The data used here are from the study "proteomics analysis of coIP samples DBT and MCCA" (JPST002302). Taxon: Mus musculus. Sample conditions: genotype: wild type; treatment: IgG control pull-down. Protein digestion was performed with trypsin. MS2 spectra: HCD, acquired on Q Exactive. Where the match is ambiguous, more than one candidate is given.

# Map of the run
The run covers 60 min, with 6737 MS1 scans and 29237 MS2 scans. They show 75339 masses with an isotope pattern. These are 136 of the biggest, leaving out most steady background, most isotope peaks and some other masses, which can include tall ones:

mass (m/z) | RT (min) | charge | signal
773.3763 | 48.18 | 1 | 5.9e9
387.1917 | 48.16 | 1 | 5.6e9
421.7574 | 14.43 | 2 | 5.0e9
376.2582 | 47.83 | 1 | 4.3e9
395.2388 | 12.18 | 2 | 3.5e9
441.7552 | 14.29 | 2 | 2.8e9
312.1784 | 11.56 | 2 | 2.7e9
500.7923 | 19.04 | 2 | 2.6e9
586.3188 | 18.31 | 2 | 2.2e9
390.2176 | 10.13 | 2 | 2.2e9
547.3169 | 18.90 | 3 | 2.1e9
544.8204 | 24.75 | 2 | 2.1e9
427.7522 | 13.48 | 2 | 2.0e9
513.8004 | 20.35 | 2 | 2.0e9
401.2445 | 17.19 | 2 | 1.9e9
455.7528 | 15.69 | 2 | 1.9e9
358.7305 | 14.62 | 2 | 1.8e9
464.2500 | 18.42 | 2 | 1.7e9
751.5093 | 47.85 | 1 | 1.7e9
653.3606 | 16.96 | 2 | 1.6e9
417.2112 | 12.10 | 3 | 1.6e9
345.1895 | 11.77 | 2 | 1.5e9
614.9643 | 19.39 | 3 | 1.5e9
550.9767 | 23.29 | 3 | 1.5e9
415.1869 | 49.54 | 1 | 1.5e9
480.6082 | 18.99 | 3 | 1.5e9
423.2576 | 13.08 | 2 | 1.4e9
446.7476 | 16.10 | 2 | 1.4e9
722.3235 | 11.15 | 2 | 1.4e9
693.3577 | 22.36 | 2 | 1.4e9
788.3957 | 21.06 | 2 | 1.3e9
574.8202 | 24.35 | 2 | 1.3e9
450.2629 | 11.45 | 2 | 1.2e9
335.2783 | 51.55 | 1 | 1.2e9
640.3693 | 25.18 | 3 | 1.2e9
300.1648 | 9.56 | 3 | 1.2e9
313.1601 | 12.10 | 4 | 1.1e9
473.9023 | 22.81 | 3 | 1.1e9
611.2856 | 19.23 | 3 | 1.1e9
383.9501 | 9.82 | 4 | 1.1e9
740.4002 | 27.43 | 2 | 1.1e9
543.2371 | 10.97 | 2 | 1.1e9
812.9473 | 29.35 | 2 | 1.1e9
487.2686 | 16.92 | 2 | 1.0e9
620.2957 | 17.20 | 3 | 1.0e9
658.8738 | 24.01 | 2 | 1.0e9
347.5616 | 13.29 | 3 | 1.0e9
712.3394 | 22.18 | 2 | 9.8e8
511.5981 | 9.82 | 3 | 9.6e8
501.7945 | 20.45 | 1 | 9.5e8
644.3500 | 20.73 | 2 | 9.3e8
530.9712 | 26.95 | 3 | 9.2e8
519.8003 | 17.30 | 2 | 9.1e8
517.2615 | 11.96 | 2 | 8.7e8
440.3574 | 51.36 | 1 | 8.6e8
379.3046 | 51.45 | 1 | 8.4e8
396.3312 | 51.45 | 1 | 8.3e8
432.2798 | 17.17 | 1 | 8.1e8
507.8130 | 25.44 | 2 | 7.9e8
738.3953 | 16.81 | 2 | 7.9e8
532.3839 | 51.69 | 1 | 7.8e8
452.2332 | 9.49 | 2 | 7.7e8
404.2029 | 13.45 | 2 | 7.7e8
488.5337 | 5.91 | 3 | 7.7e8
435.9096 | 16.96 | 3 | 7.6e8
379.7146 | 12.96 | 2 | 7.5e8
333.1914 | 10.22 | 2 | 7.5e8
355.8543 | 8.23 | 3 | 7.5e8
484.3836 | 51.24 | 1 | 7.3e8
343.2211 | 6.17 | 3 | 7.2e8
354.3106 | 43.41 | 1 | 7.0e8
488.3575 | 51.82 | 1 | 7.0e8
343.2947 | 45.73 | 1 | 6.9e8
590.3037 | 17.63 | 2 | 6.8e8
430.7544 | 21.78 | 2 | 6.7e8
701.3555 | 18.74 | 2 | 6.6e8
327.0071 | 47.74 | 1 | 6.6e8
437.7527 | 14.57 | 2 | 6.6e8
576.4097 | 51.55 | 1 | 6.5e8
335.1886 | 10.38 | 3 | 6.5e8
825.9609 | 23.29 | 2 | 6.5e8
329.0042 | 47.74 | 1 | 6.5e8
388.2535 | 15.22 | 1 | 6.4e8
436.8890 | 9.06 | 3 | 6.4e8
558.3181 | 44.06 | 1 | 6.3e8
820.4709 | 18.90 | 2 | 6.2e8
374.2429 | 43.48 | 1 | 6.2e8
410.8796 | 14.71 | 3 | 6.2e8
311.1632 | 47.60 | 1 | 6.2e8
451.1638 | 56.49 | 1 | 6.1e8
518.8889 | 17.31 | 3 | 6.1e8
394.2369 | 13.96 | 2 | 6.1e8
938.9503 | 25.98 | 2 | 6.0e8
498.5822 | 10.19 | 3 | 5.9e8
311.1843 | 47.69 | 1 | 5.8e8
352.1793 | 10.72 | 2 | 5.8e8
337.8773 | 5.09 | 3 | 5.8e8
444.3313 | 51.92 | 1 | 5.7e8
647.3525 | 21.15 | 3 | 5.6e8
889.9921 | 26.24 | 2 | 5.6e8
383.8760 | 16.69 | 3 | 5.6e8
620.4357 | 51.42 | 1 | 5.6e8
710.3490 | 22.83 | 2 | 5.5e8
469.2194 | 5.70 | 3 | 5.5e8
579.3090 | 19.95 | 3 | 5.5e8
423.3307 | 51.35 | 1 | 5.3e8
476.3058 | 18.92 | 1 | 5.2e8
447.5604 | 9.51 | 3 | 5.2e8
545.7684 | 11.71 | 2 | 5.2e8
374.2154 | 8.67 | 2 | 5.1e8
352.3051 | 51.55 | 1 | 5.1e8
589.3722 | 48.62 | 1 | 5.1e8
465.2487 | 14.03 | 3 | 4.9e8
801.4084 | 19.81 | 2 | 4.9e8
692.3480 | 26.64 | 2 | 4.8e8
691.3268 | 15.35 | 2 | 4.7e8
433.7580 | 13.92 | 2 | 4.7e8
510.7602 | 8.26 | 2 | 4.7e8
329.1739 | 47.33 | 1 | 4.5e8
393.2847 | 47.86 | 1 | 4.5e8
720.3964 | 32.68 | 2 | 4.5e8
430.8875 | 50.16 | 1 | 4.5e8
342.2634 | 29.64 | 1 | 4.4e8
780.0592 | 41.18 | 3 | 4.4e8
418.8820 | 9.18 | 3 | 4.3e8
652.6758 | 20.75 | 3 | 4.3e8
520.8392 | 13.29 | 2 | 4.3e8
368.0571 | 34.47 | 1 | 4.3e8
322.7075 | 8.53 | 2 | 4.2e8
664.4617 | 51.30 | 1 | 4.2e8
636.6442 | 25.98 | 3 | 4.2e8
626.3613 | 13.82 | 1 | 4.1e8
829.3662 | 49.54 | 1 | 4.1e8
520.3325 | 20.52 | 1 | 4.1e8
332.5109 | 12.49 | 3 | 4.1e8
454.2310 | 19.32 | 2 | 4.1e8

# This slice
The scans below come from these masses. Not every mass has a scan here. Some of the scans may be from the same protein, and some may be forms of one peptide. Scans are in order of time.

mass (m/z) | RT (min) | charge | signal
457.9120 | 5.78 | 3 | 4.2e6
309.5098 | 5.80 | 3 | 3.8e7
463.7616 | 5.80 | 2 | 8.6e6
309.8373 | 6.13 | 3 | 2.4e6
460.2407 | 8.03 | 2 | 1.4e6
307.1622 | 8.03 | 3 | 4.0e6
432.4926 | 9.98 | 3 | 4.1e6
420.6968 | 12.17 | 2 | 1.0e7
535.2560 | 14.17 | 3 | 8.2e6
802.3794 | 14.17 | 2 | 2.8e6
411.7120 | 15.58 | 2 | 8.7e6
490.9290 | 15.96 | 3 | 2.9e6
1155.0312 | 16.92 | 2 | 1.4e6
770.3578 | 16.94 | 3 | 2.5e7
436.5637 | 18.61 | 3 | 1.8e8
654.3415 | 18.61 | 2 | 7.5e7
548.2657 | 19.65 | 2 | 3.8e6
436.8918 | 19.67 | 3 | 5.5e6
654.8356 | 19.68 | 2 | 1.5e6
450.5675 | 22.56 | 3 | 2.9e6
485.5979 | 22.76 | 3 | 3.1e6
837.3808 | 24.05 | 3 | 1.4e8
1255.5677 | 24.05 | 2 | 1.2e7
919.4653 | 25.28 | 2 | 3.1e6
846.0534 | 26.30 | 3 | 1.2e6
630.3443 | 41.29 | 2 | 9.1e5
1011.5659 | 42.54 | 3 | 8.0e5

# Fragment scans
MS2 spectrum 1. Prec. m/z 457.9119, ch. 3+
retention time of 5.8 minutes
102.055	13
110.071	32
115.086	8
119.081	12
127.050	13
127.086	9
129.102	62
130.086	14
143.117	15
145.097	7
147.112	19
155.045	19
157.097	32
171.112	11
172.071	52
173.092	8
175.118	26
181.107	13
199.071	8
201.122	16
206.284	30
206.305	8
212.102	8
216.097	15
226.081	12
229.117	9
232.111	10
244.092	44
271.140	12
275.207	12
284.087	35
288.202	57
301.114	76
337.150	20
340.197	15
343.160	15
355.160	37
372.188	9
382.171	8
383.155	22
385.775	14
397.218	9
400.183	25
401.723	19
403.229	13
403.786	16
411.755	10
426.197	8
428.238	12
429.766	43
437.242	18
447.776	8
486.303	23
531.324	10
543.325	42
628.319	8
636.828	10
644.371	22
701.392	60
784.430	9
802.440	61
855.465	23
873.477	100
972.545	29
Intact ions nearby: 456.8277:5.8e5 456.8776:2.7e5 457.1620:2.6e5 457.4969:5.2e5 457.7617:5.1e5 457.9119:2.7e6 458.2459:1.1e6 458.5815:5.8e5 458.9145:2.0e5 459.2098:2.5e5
Assignments:
147.112,y1
275.207,y2
486.303,y4
543.325,y5
644.371,y6
701.392,y7
802.440,y8
401.723,y8++
873.477,y9
437.242,y9++
972.545,y10
636.828,y13++
157.097,b2
271.140,b3
400.183,b4
130.086,y1-NH3
784.430,y8-H2O
855.465,y9-H2O
428.238,y9-H2O++
628.319,y13-NH3++
382.171,b4-H2O
383.155,b4-NH3
129.102,a2
372.188,a4
143.117,internal-VA-CO
145.097,internal-AT-CO
171.112,internal-VA
172.071,internal-GN
173.092,internal-AT
201.122,internal-EV-CO
212.102,internal-PN
216.097,internal-GTG
226.081,internal-NE-H2O
229.117,internal-EV
244.092,internal-NE
301.114,internal-GNE
340.197,internal-PNK
343.160,internal-NEV
397.218,internal-GPNK
102.055,immonium E
Peptide call: VGNEVATGTGPNKK
Confidence: 99%
From: Double-stranded RNA-binding protein Staufen homolog 2 (Stau2, Q8CJ67)

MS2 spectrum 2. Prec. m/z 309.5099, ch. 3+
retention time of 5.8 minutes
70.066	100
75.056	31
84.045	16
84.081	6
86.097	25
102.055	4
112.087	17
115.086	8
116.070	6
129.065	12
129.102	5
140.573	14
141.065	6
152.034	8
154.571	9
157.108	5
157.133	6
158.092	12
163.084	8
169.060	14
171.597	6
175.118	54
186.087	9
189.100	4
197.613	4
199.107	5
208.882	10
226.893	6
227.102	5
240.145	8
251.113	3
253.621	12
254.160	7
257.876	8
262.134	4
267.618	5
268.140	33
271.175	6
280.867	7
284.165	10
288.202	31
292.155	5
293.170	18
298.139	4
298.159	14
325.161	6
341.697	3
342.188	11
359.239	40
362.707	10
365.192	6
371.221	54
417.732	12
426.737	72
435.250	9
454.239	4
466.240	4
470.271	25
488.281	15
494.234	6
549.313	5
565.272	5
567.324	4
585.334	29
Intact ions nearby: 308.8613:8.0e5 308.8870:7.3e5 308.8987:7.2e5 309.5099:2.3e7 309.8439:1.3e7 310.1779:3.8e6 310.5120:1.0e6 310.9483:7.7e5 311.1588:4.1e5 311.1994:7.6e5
Assignments:
175.118,y1
288.202,y2
359.239,y3
488.281,y4
585.334,y5
293.170,y5++
371.221,y6++
435.250,y7++
186.087,b2
342.188,b3
171.597,b3++
157.108,y1-H2O
271.175,y2-NH3
470.271,y4-H2O
567.324,y5-H2O
284.165,y5-H2O++
362.707,y6-NH3++
426.737,y7-NH3++
169.060,b2-NH3
325.161,b3-NH3
163.084,b3-NH3++
158.092,a2
199.107,internal-PE-CO
227.102,internal-PE
254.160,internal-RP
298.139,internal-PEA
454.239,internal-RPEA
70.066,immonium P
84.045,immonium E-H2O
86.097,immonium L/I
102.055,immonium E
112.087,immonium R-NH3
Peptide call: GQRPEAIR
Confidence: 99%
From: EH domain-containing protein 2 (Ehd2, Q8BH64)

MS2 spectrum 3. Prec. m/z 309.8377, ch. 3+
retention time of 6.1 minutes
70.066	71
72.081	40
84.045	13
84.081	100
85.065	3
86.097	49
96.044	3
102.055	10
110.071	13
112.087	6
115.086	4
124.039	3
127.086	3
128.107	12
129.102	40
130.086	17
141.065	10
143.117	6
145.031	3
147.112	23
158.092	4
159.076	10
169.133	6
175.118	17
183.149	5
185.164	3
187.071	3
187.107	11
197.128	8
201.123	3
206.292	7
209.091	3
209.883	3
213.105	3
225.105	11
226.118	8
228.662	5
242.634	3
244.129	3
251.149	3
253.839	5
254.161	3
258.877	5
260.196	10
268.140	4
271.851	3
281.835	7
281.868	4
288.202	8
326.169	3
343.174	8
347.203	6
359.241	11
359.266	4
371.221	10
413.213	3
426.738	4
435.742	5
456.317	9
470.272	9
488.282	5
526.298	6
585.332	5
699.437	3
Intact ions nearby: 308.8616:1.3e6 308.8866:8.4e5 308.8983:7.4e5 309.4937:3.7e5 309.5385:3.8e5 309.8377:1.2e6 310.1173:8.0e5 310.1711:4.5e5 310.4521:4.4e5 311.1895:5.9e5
Compared with scan 2, the neutral mass is about 0.98 Da heavier. Recurring here: scan 2's y1, y2, y3, y4, y5 and y6++. Shifted by that mass, divided by the ion's charge: that scan's b2 to 187.071, b3 to 343.174, y7++ to 435.742.
Assignments:
175.118,y1
288.202,y2
359.241,y3
488.282,y4
585.332,y5
371.221,y6++
435.742,y7++
187.071,b2
343.174,b3
158.092,y1-NH3
470.272,y4-H2O
426.738,y7-H2O++
159.076,a2
70.066,immonium P
84.045,immonium E-H2O
86.097,immonium L/I
102.055,immonium E
112.087,immonium R-NH3
Peptide call: GQ(deam)RPEAIR
Confidence: 99%
From: EH domain-containing protein 2 (Ehd2, Q8BH64)

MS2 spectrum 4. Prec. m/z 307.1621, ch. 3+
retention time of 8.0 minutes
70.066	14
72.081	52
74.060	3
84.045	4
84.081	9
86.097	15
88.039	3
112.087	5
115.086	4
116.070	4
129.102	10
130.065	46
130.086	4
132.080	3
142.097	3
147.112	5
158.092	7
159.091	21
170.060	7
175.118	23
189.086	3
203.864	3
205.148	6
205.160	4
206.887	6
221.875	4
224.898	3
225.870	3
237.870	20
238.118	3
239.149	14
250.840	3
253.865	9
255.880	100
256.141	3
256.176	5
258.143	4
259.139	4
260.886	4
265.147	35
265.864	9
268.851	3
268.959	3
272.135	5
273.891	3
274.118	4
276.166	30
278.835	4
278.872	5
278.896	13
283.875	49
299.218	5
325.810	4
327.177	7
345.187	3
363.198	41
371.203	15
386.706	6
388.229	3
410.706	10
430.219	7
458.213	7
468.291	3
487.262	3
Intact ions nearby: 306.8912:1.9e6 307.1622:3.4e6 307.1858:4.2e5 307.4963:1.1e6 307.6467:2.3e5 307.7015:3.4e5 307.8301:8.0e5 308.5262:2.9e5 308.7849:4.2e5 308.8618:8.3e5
Assignments:
175.118,y1
276.166,y2
363.198,y3
410.706,y6++
256.176,b2
371.203,b3
158.092,y1-NH3
259.139,y2-NH3
345.187,y3-H2O
239.149,b2-NH3
458.213,internal-RDW
72.081,immonium V
74.060,immonium T
88.039,immonium D
112.087,immonium R-NH3
159.091,immonium W
Peptide call: VRDWSTR
Confidence: 99%
From: Scaffold protein ILK (Ilk, O55222)

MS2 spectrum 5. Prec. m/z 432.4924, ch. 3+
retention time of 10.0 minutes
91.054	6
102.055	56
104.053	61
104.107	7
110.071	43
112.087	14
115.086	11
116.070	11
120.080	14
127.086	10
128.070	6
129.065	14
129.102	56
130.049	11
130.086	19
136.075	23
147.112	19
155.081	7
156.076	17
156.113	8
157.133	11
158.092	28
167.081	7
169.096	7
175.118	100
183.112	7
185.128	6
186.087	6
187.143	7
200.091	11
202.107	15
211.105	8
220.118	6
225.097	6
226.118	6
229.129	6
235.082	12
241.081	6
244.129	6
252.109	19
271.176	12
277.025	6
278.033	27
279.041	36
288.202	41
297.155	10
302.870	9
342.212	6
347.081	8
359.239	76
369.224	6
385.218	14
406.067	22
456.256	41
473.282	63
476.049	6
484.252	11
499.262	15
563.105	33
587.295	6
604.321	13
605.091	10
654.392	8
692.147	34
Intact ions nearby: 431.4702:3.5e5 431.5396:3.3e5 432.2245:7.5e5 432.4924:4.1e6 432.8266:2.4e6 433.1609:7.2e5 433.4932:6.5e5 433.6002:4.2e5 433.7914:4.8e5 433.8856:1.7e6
Assignments:
175.118,y1
288.202,y2
359.239,y3
473.282,y4
604.321,y5
252.109,b2
563.105,b4
692.147,b5
158.092,y1-NH3
271.176,y2-NH3
342.212,y3-NH3
456.256,y4-NH3
587.295,y5-NH3
235.082,b2-NH3
157.133,internal-AL-CO
185.128,internal-AL
186.087,internal-NA
102.055,immonium E
104.053,immonium M
110.071,immonium H
112.087,immonium R-NH3
Peptide call: NHEEEMNALR, carrying an iron(III) ion in place of three protons (+52.911 Da) at an undetermined site
Confidence: 90%
From: Keratin, type I cytoskeletal 14 (KRT14, P02533, Homo sapiens) (or a close relative), a common contaminant

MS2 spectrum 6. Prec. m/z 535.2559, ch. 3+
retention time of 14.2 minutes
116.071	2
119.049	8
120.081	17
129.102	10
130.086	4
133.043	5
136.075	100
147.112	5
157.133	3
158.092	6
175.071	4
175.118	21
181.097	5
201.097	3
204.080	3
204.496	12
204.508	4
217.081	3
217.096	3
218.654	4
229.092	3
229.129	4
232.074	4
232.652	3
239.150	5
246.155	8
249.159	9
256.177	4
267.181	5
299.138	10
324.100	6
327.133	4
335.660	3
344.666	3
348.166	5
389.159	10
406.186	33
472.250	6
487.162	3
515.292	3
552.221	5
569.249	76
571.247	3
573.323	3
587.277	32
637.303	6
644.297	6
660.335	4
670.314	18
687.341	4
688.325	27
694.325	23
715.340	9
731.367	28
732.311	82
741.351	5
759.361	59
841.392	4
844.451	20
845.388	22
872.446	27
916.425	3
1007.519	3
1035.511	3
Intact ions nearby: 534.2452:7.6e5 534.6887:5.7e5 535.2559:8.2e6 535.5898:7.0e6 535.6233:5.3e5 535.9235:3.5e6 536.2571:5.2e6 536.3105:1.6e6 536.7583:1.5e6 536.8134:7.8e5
Assignments:
175.118,y1
246.155,y2
406.186,y3
569.249,y4
732.311,y5
845.388,y6
916.425,y7
256.177,b2
472.250,b4
587.277,b5
688.325,b6
344.666,b6++
759.361,b7
872.446,b8
1035.511,b9
158.092,y1-NH3
229.129,y2-NH3
389.159,y3-NH3
552.221,y4-NH3
239.150,b2-NH3
120.081,b2-NH3++
670.314,b6-H2O
335.660,b6-H2O++
741.351,b7-H2O
660.335,a6
731.367,a7
844.451,a8
1007.519,a9
204.080,internal-C(cam)A-CO
217.081,internal-SE
232.074,internal-C(cam)A
299.138,internal-YY-CO
324.100,internal-YC(cam)
327.133,internal-YY
487.162,internal-YYC(cam)
133.043,immonium C(cam)
136.075,immonium Y
Peptide call: VRSEDTALYYC(cam)AR
Confidence: 99%
From: Igh protein (Igh, Q4V9Z4)

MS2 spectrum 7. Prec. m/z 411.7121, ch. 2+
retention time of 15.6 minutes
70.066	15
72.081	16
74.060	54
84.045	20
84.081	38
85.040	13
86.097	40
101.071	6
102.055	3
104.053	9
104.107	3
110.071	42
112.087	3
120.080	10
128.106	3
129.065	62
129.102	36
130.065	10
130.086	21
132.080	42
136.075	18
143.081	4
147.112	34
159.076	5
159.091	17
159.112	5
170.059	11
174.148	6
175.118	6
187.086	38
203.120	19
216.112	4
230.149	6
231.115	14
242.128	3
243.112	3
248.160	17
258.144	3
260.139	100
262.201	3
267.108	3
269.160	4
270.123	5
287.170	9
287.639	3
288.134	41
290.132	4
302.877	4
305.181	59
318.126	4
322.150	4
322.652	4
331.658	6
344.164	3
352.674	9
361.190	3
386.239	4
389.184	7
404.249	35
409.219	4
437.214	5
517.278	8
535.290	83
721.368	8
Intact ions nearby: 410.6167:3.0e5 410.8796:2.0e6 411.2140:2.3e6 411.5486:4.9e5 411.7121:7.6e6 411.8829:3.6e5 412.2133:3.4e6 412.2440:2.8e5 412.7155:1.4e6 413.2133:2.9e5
Assignments:
147.112,y1
248.160,y2
305.181,y3
404.249,y4
535.290,y5
721.368,y6
361.190,y6++
288.134,b2
129.102,y1-H2O
130.086,y1-NH3
230.149,y2-H2O
287.170,y3-H2O
386.239,y4-H2O
517.278,y5-H2O
352.674,y6-NH3++
270.123,b2-H2O
74.060,a1
260.139,a2
159.076,internal-GT
203.120,internal-MV-CO
231.115,internal-MV
258.144,internal-VGT
290.132,internal-WM-CO
318.126,internal-WM
389.184,internal-MVGT
72.081,immonium V
84.081,immonium K-NH3
104.053,immonium M
159.091,immonium W
Peptide call: TWMVGTK
Confidence: 99%
From: EH domain-containing protein 2 (Ehd2, Q8BH64)

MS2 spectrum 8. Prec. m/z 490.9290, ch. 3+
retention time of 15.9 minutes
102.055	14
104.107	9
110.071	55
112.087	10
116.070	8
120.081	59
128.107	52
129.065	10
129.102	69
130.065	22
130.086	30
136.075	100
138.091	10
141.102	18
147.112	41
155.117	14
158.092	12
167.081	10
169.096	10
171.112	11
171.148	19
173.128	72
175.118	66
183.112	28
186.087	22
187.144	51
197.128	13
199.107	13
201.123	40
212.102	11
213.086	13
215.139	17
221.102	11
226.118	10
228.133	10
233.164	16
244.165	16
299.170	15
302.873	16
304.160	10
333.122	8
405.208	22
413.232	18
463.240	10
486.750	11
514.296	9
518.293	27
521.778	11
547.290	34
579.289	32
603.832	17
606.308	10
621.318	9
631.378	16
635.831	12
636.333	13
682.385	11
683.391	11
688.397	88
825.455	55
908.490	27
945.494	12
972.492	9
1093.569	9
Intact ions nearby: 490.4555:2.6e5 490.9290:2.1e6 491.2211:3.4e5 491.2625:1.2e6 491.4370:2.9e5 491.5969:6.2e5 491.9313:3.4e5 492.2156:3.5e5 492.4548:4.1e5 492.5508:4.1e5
Assignments:
175.118,y1
304.160,y2
405.208,y3
518.293,y4
631.378,y5
688.397,y6
825.455,y7
413.232,y7++
972.492,y8
486.750,y8++
579.289,y10++
635.831,y11++
201.123,b2
158.092,y1-NH3
908.490,y8-CH4SO
1093.569,y10-CH4SO
547.290,y10-CH4SO++
603.832,y11-CH4SO++
183.112,b2-H2O
173.128,a2
299.170,internal-LGQ
333.122,internal-GQM(ox)
102.055,immonium E
110.071,immonium H
112.087,immonium R-NH3
636.333,y11++ isotope
Peptide call: VTLGQM(ox)HGLLTER
Confidence: 99%
From: [Pyruvate dehydrogenase [acetyl-transferring]]-phosphatase 1, mitochondrial (Pdp1, Q3UV70)

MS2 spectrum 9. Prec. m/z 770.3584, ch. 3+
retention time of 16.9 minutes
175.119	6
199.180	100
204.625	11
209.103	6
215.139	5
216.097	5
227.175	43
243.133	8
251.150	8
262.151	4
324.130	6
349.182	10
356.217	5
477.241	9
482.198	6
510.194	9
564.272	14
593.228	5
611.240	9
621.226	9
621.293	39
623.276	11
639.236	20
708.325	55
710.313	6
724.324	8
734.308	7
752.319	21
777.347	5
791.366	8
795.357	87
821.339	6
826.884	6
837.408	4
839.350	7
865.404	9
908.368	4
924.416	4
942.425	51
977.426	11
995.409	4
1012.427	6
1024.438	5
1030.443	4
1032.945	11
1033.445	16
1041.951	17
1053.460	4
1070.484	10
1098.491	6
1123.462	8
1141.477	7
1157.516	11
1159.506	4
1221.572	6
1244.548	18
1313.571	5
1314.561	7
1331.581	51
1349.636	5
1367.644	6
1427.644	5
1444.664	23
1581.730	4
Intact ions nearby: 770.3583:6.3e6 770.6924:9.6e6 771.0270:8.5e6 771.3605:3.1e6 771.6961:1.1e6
Assignments:
175.119,y1
262.151,y2
349.182,y3
477.241,y4
564.272,y5
621.293,y6
708.325,y7
795.357,y8
942.425,y9
1070.484,y10
1157.516,y11
1244.548,y12
1331.581,y13
1444.664,y14
1581.730,y15
791.366,y15++
826.884,y16++
977.426,y19++
1041.951,y20++
1098.491,y21++
227.175,b2
356.217,b3
865.404,b8
1367.644,b13
777.347,y8-H2O
924.416,y9-H2O
1053.460,y10-NH3
1313.571,y13-H2O
1314.561,y13-NH3
1427.644,y14-NH3
1032.945,y20-H2O++
1033.445,y20-NH3++
1221.572,b12-H2O
1349.636,b13-H2O
199.180,a2
837.408,a8
209.103,internal-AH
215.139,internal-LE-CO
216.097,internal-SQ
243.133,internal-LE
251.150,internal-HL
324.130,internal-DAH
Peptide call: LLEGEDAHLSSSQFSSGSQSSR
Confidence: 99%
From: Keratin, type I cytoskeletal 14 (KRT14, P02533, Homo sapiens) (or a close relative), a common contaminant

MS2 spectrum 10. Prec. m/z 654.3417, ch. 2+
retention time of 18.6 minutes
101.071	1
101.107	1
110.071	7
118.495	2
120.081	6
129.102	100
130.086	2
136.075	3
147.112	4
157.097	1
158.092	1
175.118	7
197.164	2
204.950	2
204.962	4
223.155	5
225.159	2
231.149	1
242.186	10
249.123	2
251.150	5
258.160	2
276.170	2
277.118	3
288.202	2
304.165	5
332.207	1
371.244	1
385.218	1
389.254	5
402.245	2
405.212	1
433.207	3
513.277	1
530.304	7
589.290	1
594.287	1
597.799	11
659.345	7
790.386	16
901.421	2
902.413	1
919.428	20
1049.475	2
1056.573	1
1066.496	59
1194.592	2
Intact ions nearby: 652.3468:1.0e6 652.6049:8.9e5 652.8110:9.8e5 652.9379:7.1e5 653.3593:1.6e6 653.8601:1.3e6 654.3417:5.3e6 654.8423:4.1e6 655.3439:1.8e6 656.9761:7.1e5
Assignments:
175.118,y1
288.202,y2
402.245,y3
530.304,y4
659.345,y5
790.386,y6
919.428,y7
1066.496,y8
1194.592,y9
597.799,y9++
242.186,b2
389.254,b3
158.092,y1-NH3
385.218,y3-NH3
513.277,y4-NH3
901.421,y7-H2O
1049.475,y8-NH3
589.290,y9-NH3++
225.159,b2-NH3
371.244,b3-H2O
249.123,internal-FE-CO
276.170,internal-KF
277.118,internal-FE
405.212,internal-KFE
101.071,immonium Q
101.107,immonium K
120.081,immonium F
Peptide call: IKFEMEQNLR
Confidence: 99%
From: Keratin, type I cytoskeletal 9 (KRT9, P35527, Homo sapiens) (or a close relative), a common contaminant

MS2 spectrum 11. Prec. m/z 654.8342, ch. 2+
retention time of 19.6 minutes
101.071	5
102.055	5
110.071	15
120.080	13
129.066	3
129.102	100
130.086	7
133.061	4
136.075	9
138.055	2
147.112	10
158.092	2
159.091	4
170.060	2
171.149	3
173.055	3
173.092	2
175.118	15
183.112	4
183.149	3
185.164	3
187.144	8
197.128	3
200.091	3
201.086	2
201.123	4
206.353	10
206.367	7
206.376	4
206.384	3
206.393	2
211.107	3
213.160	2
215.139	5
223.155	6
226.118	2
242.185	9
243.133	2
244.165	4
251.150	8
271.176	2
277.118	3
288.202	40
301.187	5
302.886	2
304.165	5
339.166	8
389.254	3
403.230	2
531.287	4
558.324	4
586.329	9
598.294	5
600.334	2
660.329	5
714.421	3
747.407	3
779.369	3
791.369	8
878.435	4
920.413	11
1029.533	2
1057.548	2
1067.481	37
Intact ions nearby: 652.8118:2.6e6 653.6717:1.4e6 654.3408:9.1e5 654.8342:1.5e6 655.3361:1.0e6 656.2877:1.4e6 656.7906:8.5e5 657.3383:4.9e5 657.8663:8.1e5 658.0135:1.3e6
Against scan 10, the neutral mass is about 0.99 Da heavier. Shared peaks include scan 10's b2, b3, y1 and y2. Moved by the same mass: that scan's y3 to 403.230, y4 to 531.287, y5 to 660.329, y6 to 791.369, y7 to 920.413.
Assignments:
175.118,y1
288.202,y2
403.230,y3
531.287,y4
660.329,y5
791.369,y6
920.413,y7
1067.481,y8
598.294,y9++
242.185,b2
389.254,b3
158.092,y1-NH3
271.176,y2-NH3
101.071,immonium Q
102.055,immonium E
120.080,immonium F
Peptide call: IKFEMEQN(deam)LR
Confidence: 99%
From: Keratin, type I cytoskeletal 9 (KRT9, P35527, Homo sapiens) (or a close relative), a common contaminant

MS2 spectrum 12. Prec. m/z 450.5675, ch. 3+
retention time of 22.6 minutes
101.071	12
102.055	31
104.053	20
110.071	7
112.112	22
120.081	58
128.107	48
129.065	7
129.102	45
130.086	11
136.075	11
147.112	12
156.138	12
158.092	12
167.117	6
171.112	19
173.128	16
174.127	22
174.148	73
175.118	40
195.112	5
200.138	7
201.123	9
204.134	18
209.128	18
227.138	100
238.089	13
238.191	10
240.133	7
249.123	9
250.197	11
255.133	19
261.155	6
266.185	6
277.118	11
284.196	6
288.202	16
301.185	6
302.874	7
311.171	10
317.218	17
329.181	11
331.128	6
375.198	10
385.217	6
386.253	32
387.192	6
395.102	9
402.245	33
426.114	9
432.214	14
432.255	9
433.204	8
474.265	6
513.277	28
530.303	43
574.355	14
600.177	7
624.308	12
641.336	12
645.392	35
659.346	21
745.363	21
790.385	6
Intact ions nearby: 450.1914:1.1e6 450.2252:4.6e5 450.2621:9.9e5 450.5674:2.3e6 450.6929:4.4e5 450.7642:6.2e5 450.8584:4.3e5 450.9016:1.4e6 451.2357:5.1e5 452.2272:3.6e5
Against scan 10, the neutral mass is about 42.01 Da heavier. Shared peaks include scan 10's y1, y2, y3, y4, y5 and y6. Shifted by that mass: scan 10's b2 to 284.196.
Assignments:
175.118,y1
288.202,y2
402.245,y3
530.303,y4
659.346,y5
790.385,y6
284.196,b2
158.092,y1-NH3
385.217,y3-NH3
513.277,y4-NH3
641.336,y5-H2O
266.185,b2-H2O
128.107,a1
101.071,immonium Q
102.055,immonium E
104.053,immonium M
120.081,immonium F
Peptide call: (ac)-IKFEMEQNLR
Confidence: 65%
Alternative assignments: IK(ac)FEMEQNLR (20%)
From: Keratin, type I cytoskeletal 9 (KRT9, P35527, Homo sapiens) (or a close relative), a common contaminant

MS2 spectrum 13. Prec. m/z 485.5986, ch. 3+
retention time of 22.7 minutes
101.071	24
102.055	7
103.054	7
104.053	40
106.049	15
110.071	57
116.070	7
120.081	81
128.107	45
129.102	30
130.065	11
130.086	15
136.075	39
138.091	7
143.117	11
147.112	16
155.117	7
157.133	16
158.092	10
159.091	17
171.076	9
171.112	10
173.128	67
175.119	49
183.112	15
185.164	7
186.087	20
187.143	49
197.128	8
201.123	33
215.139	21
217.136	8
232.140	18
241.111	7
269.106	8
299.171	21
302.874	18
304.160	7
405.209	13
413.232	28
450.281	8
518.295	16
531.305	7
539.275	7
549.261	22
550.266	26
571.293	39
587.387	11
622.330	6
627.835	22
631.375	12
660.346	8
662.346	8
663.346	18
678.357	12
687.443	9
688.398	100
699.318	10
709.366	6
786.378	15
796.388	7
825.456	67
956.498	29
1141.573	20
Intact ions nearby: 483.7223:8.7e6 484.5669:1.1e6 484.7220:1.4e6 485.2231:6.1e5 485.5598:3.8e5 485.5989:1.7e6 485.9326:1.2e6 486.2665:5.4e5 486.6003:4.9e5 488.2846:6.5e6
Relative to scan 8, this peptide measures about 15.99 Da lighter. The peaks in common include scan 8's y1, y2, y3, y4, y5, y6, y7 and y7++. Shifted by that mass, divided by the ion's charge: scan 8's y8 to 956.498, y10++ to 571.293, y11++ to 627.835.
Assignments:
175.119,y1
304.160,y2
405.209,y3
518.295,y4
631.375,y5
688.398,y6
825.456,y7
413.232,y7++
956.498,y8
1141.573,y10
571.293,y10++
627.835,y11++
678.357,y12++
201.123,b2
158.092,y1-NH3
183.112,b2-H2O
173.128,a2
143.117,internal-LG-CO
171.112,internal-LG
186.087,internal-GQ
187.143,internal-TL-CO
197.128,internal-TL-H2O
215.139,internal-TL
241.111,internal-MH-CO
269.106,internal-MH
299.171,internal-LGQ
101.071,immonium Q
102.055,immonium E
104.053,immonium M
110.071,immonium H
Peptide call: VTLGQMHGLLTER
Confidence: 99%
From: [Pyruvate dehydrogenase [acetyl-transferring]]-phosphatase 1, mitochondrial (Pdp1, Q3UV70)

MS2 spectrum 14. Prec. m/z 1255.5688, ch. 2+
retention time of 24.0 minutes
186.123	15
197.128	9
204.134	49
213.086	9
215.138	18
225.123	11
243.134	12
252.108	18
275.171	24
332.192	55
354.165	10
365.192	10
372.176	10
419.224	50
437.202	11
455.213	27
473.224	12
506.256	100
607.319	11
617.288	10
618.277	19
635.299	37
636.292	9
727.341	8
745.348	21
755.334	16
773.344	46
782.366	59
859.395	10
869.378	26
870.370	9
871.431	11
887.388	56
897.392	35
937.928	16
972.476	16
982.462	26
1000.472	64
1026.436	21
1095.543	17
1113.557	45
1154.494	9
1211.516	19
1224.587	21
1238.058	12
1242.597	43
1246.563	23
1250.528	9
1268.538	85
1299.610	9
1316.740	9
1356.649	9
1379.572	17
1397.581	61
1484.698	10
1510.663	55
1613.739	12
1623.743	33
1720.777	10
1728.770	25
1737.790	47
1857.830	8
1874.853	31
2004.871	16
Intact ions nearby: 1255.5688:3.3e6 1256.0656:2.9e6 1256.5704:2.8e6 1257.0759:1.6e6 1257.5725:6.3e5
Assignments:
204.134,y2
275.171,y3
332.192,y4
419.224,y5
506.256,y6
635.299,y7
782.366,y8
897.392,y9
1026.436,y10
1154.494,y11
1211.516,y12
1268.538,y13
1397.581,y14
1510.663,y15
1623.743,y16
1737.790,y17
1874.853,y18
937.928,y18++
243.134,b2
372.176,b3
473.224,b4
636.292,b5
773.344,b6
887.388,b7
1000.472,b8
1113.557,b9
1242.597,b10
1299.610,b11
1356.649,b12
1484.698,b13
1613.739,b14
1728.770,b15
2004.871,b17
186.123,y2-H2O
617.288,y7-H2O
1250.528,y13-H2O
1379.572,y14-H2O
1720.777,y17-NH3
225.123,b2-H2O
354.165,b3-H2O
455.213,b4-H2O
618.277,b5-H2O
755.334,b6-H2O
869.378,b7-H2O
982.462,b8-H2O
1095.543,b9-H2O
1224.587,b10-H2O
1857.830,b16-H2O
215.138,a2
745.348,a6
859.395,a7
972.476,a8
1246.563,precursor-H2O++
252.108,internal-HN
365.192,internal-HNL
Peptide call: EIETYHNLLEGGQEDFESSGAGK
Confidence: 99%
From: Keratin, type I cytoskeletal 9 (KRT9, P35527, Homo sapiens) (or a close relative), a common contaminant

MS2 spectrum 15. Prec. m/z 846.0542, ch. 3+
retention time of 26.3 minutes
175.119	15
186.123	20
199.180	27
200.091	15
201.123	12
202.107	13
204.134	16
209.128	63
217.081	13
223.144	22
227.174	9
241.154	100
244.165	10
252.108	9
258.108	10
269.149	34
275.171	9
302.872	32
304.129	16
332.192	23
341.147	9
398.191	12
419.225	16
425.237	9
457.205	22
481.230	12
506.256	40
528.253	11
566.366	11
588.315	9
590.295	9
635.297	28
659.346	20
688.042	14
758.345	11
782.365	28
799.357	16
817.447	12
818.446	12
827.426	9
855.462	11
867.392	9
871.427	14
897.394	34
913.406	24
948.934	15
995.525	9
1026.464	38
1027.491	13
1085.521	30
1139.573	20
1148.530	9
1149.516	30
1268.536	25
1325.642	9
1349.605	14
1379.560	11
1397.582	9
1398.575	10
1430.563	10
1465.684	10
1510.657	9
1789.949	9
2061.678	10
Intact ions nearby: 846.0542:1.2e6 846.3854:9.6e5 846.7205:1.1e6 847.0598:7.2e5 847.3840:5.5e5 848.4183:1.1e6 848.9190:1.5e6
Against scan 14, the neutral mass is about 26.02 Da heavier. Shared peaks include scan 14's y5, y6, y7, y8, y9, y13, y14 and y15. Moved by the same mass: that scan's b2 to 269.149, b3 to 398.191, b6 to 799.357, b7 to 913.406, b9 to 1139.573.
Assignments:
204.134,y2
275.171,y3
332.192,y4
419.225,y5
506.256,y6
635.297,y7
782.365,y8
897.394,y9
1268.536,y13
1397.582,y14
1510.657,y15
269.149,b2
398.191,b3
799.357,b6
913.406,b7
457.205,b7++
1139.573,b9
1325.642,b11
186.123,y2-H2O
1379.560,y14-H2O
481.230,b4-H2O
241.154,a2
199.180,internal-LL-CO
217.081,internal-ES
227.174,internal-LL
252.108,internal-HN
258.108,internal-QE
528.253,internal-YHNL
1398.575,y14 isotope
Peptide call: (+26)-EIETYHNLLEGGQEDFESSGAGK
Confidence: 90%
From: Keratin, type I cytoskeletal 9 (KRT9, P35527, Homo sapiens) (or a close relative), a common contaminant

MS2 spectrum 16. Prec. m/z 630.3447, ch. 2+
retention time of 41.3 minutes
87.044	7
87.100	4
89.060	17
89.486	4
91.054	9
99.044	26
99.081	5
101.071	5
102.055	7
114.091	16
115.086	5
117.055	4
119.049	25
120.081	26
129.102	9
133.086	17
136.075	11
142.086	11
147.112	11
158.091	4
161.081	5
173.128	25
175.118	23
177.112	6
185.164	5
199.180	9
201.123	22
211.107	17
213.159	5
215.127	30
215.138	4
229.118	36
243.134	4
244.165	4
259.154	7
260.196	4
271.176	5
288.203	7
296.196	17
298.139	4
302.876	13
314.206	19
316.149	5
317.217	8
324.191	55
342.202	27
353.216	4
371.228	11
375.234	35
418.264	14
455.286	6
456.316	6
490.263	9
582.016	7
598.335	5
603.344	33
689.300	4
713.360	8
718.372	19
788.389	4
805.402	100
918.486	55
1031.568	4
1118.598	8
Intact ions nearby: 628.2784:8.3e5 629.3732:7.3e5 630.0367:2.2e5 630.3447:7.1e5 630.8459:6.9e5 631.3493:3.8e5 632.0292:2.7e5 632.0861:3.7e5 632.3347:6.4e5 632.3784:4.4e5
Assignments:
175.118,y1
288.203,y2
375.234,y3
490.263,y4
603.344,y5
718.372,y6
805.402,y7
918.486,y8
1031.568,y9
1118.598,y10
142.086,b1
229.118,b2
342.202,b3
455.286,b4
158.091,y1-NH3
271.176,y2-NH3
211.107,b2-H2O
324.191,b3-H2O
114.091,a1
201.123,a2
314.206,a3
298.139,internal-ISD-H2O
316.149,internal-ISD
Peptide call: (ac)-VSLISDLDSLR
Confidence: 99%
From: Isoform 2 of CUGBP Elav-like family member 2 (Celf2, Q9Z0H4-2) (or a close relative)

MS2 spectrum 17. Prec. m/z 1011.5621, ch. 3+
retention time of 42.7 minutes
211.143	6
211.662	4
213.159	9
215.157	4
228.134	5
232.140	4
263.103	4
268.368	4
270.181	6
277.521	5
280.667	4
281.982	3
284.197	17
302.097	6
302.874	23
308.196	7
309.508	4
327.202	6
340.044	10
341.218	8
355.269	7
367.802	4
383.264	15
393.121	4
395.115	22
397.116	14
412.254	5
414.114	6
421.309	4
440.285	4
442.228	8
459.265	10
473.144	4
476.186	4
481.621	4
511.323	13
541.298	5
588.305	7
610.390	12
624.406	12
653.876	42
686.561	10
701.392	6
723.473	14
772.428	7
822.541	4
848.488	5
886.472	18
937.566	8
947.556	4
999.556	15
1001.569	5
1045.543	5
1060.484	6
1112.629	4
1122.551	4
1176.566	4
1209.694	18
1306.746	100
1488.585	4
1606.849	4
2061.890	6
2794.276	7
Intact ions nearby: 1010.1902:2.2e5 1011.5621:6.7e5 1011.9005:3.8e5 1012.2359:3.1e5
Assignments: -
Peptide call: not identified

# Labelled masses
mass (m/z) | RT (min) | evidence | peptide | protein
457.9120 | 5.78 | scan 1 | VGNEVATGTGPNKK | Stau2
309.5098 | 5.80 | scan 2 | GQRPEAIR | Ehd2
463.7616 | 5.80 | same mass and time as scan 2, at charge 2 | GQRPEAIR | Ehd2
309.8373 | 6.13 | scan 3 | GQ(deam)RPEAIR | Ehd2
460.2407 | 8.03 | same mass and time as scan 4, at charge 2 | VRDWSTR | Ilk
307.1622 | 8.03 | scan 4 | VRDWSTR | Ilk
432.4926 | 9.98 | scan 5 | NHEEEMNALR, carrying an iron(III) ion in place of three protons (+52.911 Da) at an undetermined site | KRT14 of Homo sapiens (or a close relative), a contaminant
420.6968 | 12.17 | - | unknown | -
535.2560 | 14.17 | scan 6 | VRSEDTALYYC(cam)AR | Igh
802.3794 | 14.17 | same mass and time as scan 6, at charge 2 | VRSEDTALYYC(cam)AR | Igh
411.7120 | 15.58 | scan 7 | TWMVGTK | Ehd2
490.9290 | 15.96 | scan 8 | VTLGQM(ox)HGLLTER | Pdp1
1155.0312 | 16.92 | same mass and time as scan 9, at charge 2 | LLEGEDAHLSSSQFSSGSQSSR | KRT14 of Homo sapiens (or a close relative), a contaminant
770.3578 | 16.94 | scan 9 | LLEGEDAHLSSSQFSSGSQSSR | KRT14 of Homo sapiens (or a close relative), a contaminant
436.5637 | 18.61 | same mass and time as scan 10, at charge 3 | IKFEMEQNLR | KRT9 of Homo sapiens (or a close relative), a contaminant
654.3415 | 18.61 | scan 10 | IKFEMEQNLR | KRT9 of Homo sapiens (or a close relative), a contaminant
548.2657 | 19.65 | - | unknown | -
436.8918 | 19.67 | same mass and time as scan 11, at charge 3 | IKFEMEQN(deam)LR | KRT9 of Homo sapiens (or a close relative), a contaminant
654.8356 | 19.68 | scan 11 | IKFEMEQN(deam)LR | KRT9 of Homo sapiens (or a close relative), a contaminant
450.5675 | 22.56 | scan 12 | (ac)-IKFEMEQNLR (site uncertain) | KRT9 of Homo sapiens (or a close relative), a contaminant
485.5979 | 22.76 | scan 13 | VTLGQMHGLLTER | Pdp1
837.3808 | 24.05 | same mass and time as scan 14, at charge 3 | EIETYHNLLEGGQEDFESSGAGK | KRT9 of Homo sapiens (or a close relative), a contaminant
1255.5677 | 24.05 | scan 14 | EIETYHNLLEGGQEDFESSGAGK | KRT9 of Homo sapiens (or a close relative), a contaminant
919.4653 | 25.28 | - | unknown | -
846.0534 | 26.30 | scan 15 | (+26)-EIETYHNLLEGGQEDFESSGAGK | KRT9 of Homo sapiens (or a close relative), a contaminant
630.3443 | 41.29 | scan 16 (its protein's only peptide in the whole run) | (ac)-VSLISDLDSLR | Celf2 (or a close relative) (rests on one peptide)
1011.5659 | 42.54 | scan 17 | unknown | -

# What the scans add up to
- Scans 2, 3 and 7: 2 peptides of EH domain-containing protein 2 (Ehd2, Q8BH64). These scans cover residues 12-19 and 474-480 of its 543 residues.
- Scans 5 and 9: 2 peptides of Keratin, type I cytoskeletal 14 (KRT14, P02533, Homo sapiens), a common contaminant. These scans cover residues 252-261 and 418-439 of its 472 residues. 1 of the peptides could also come from a close relative.
- Scans 10, 11, 12, 14 and 15: 2 peptides of Keratin, type I cytoskeletal 9 (KRT9, P35527, Homo sapiens), a common contaminant. These scans cover residues 241-250 and 450-472 of its 623 residues.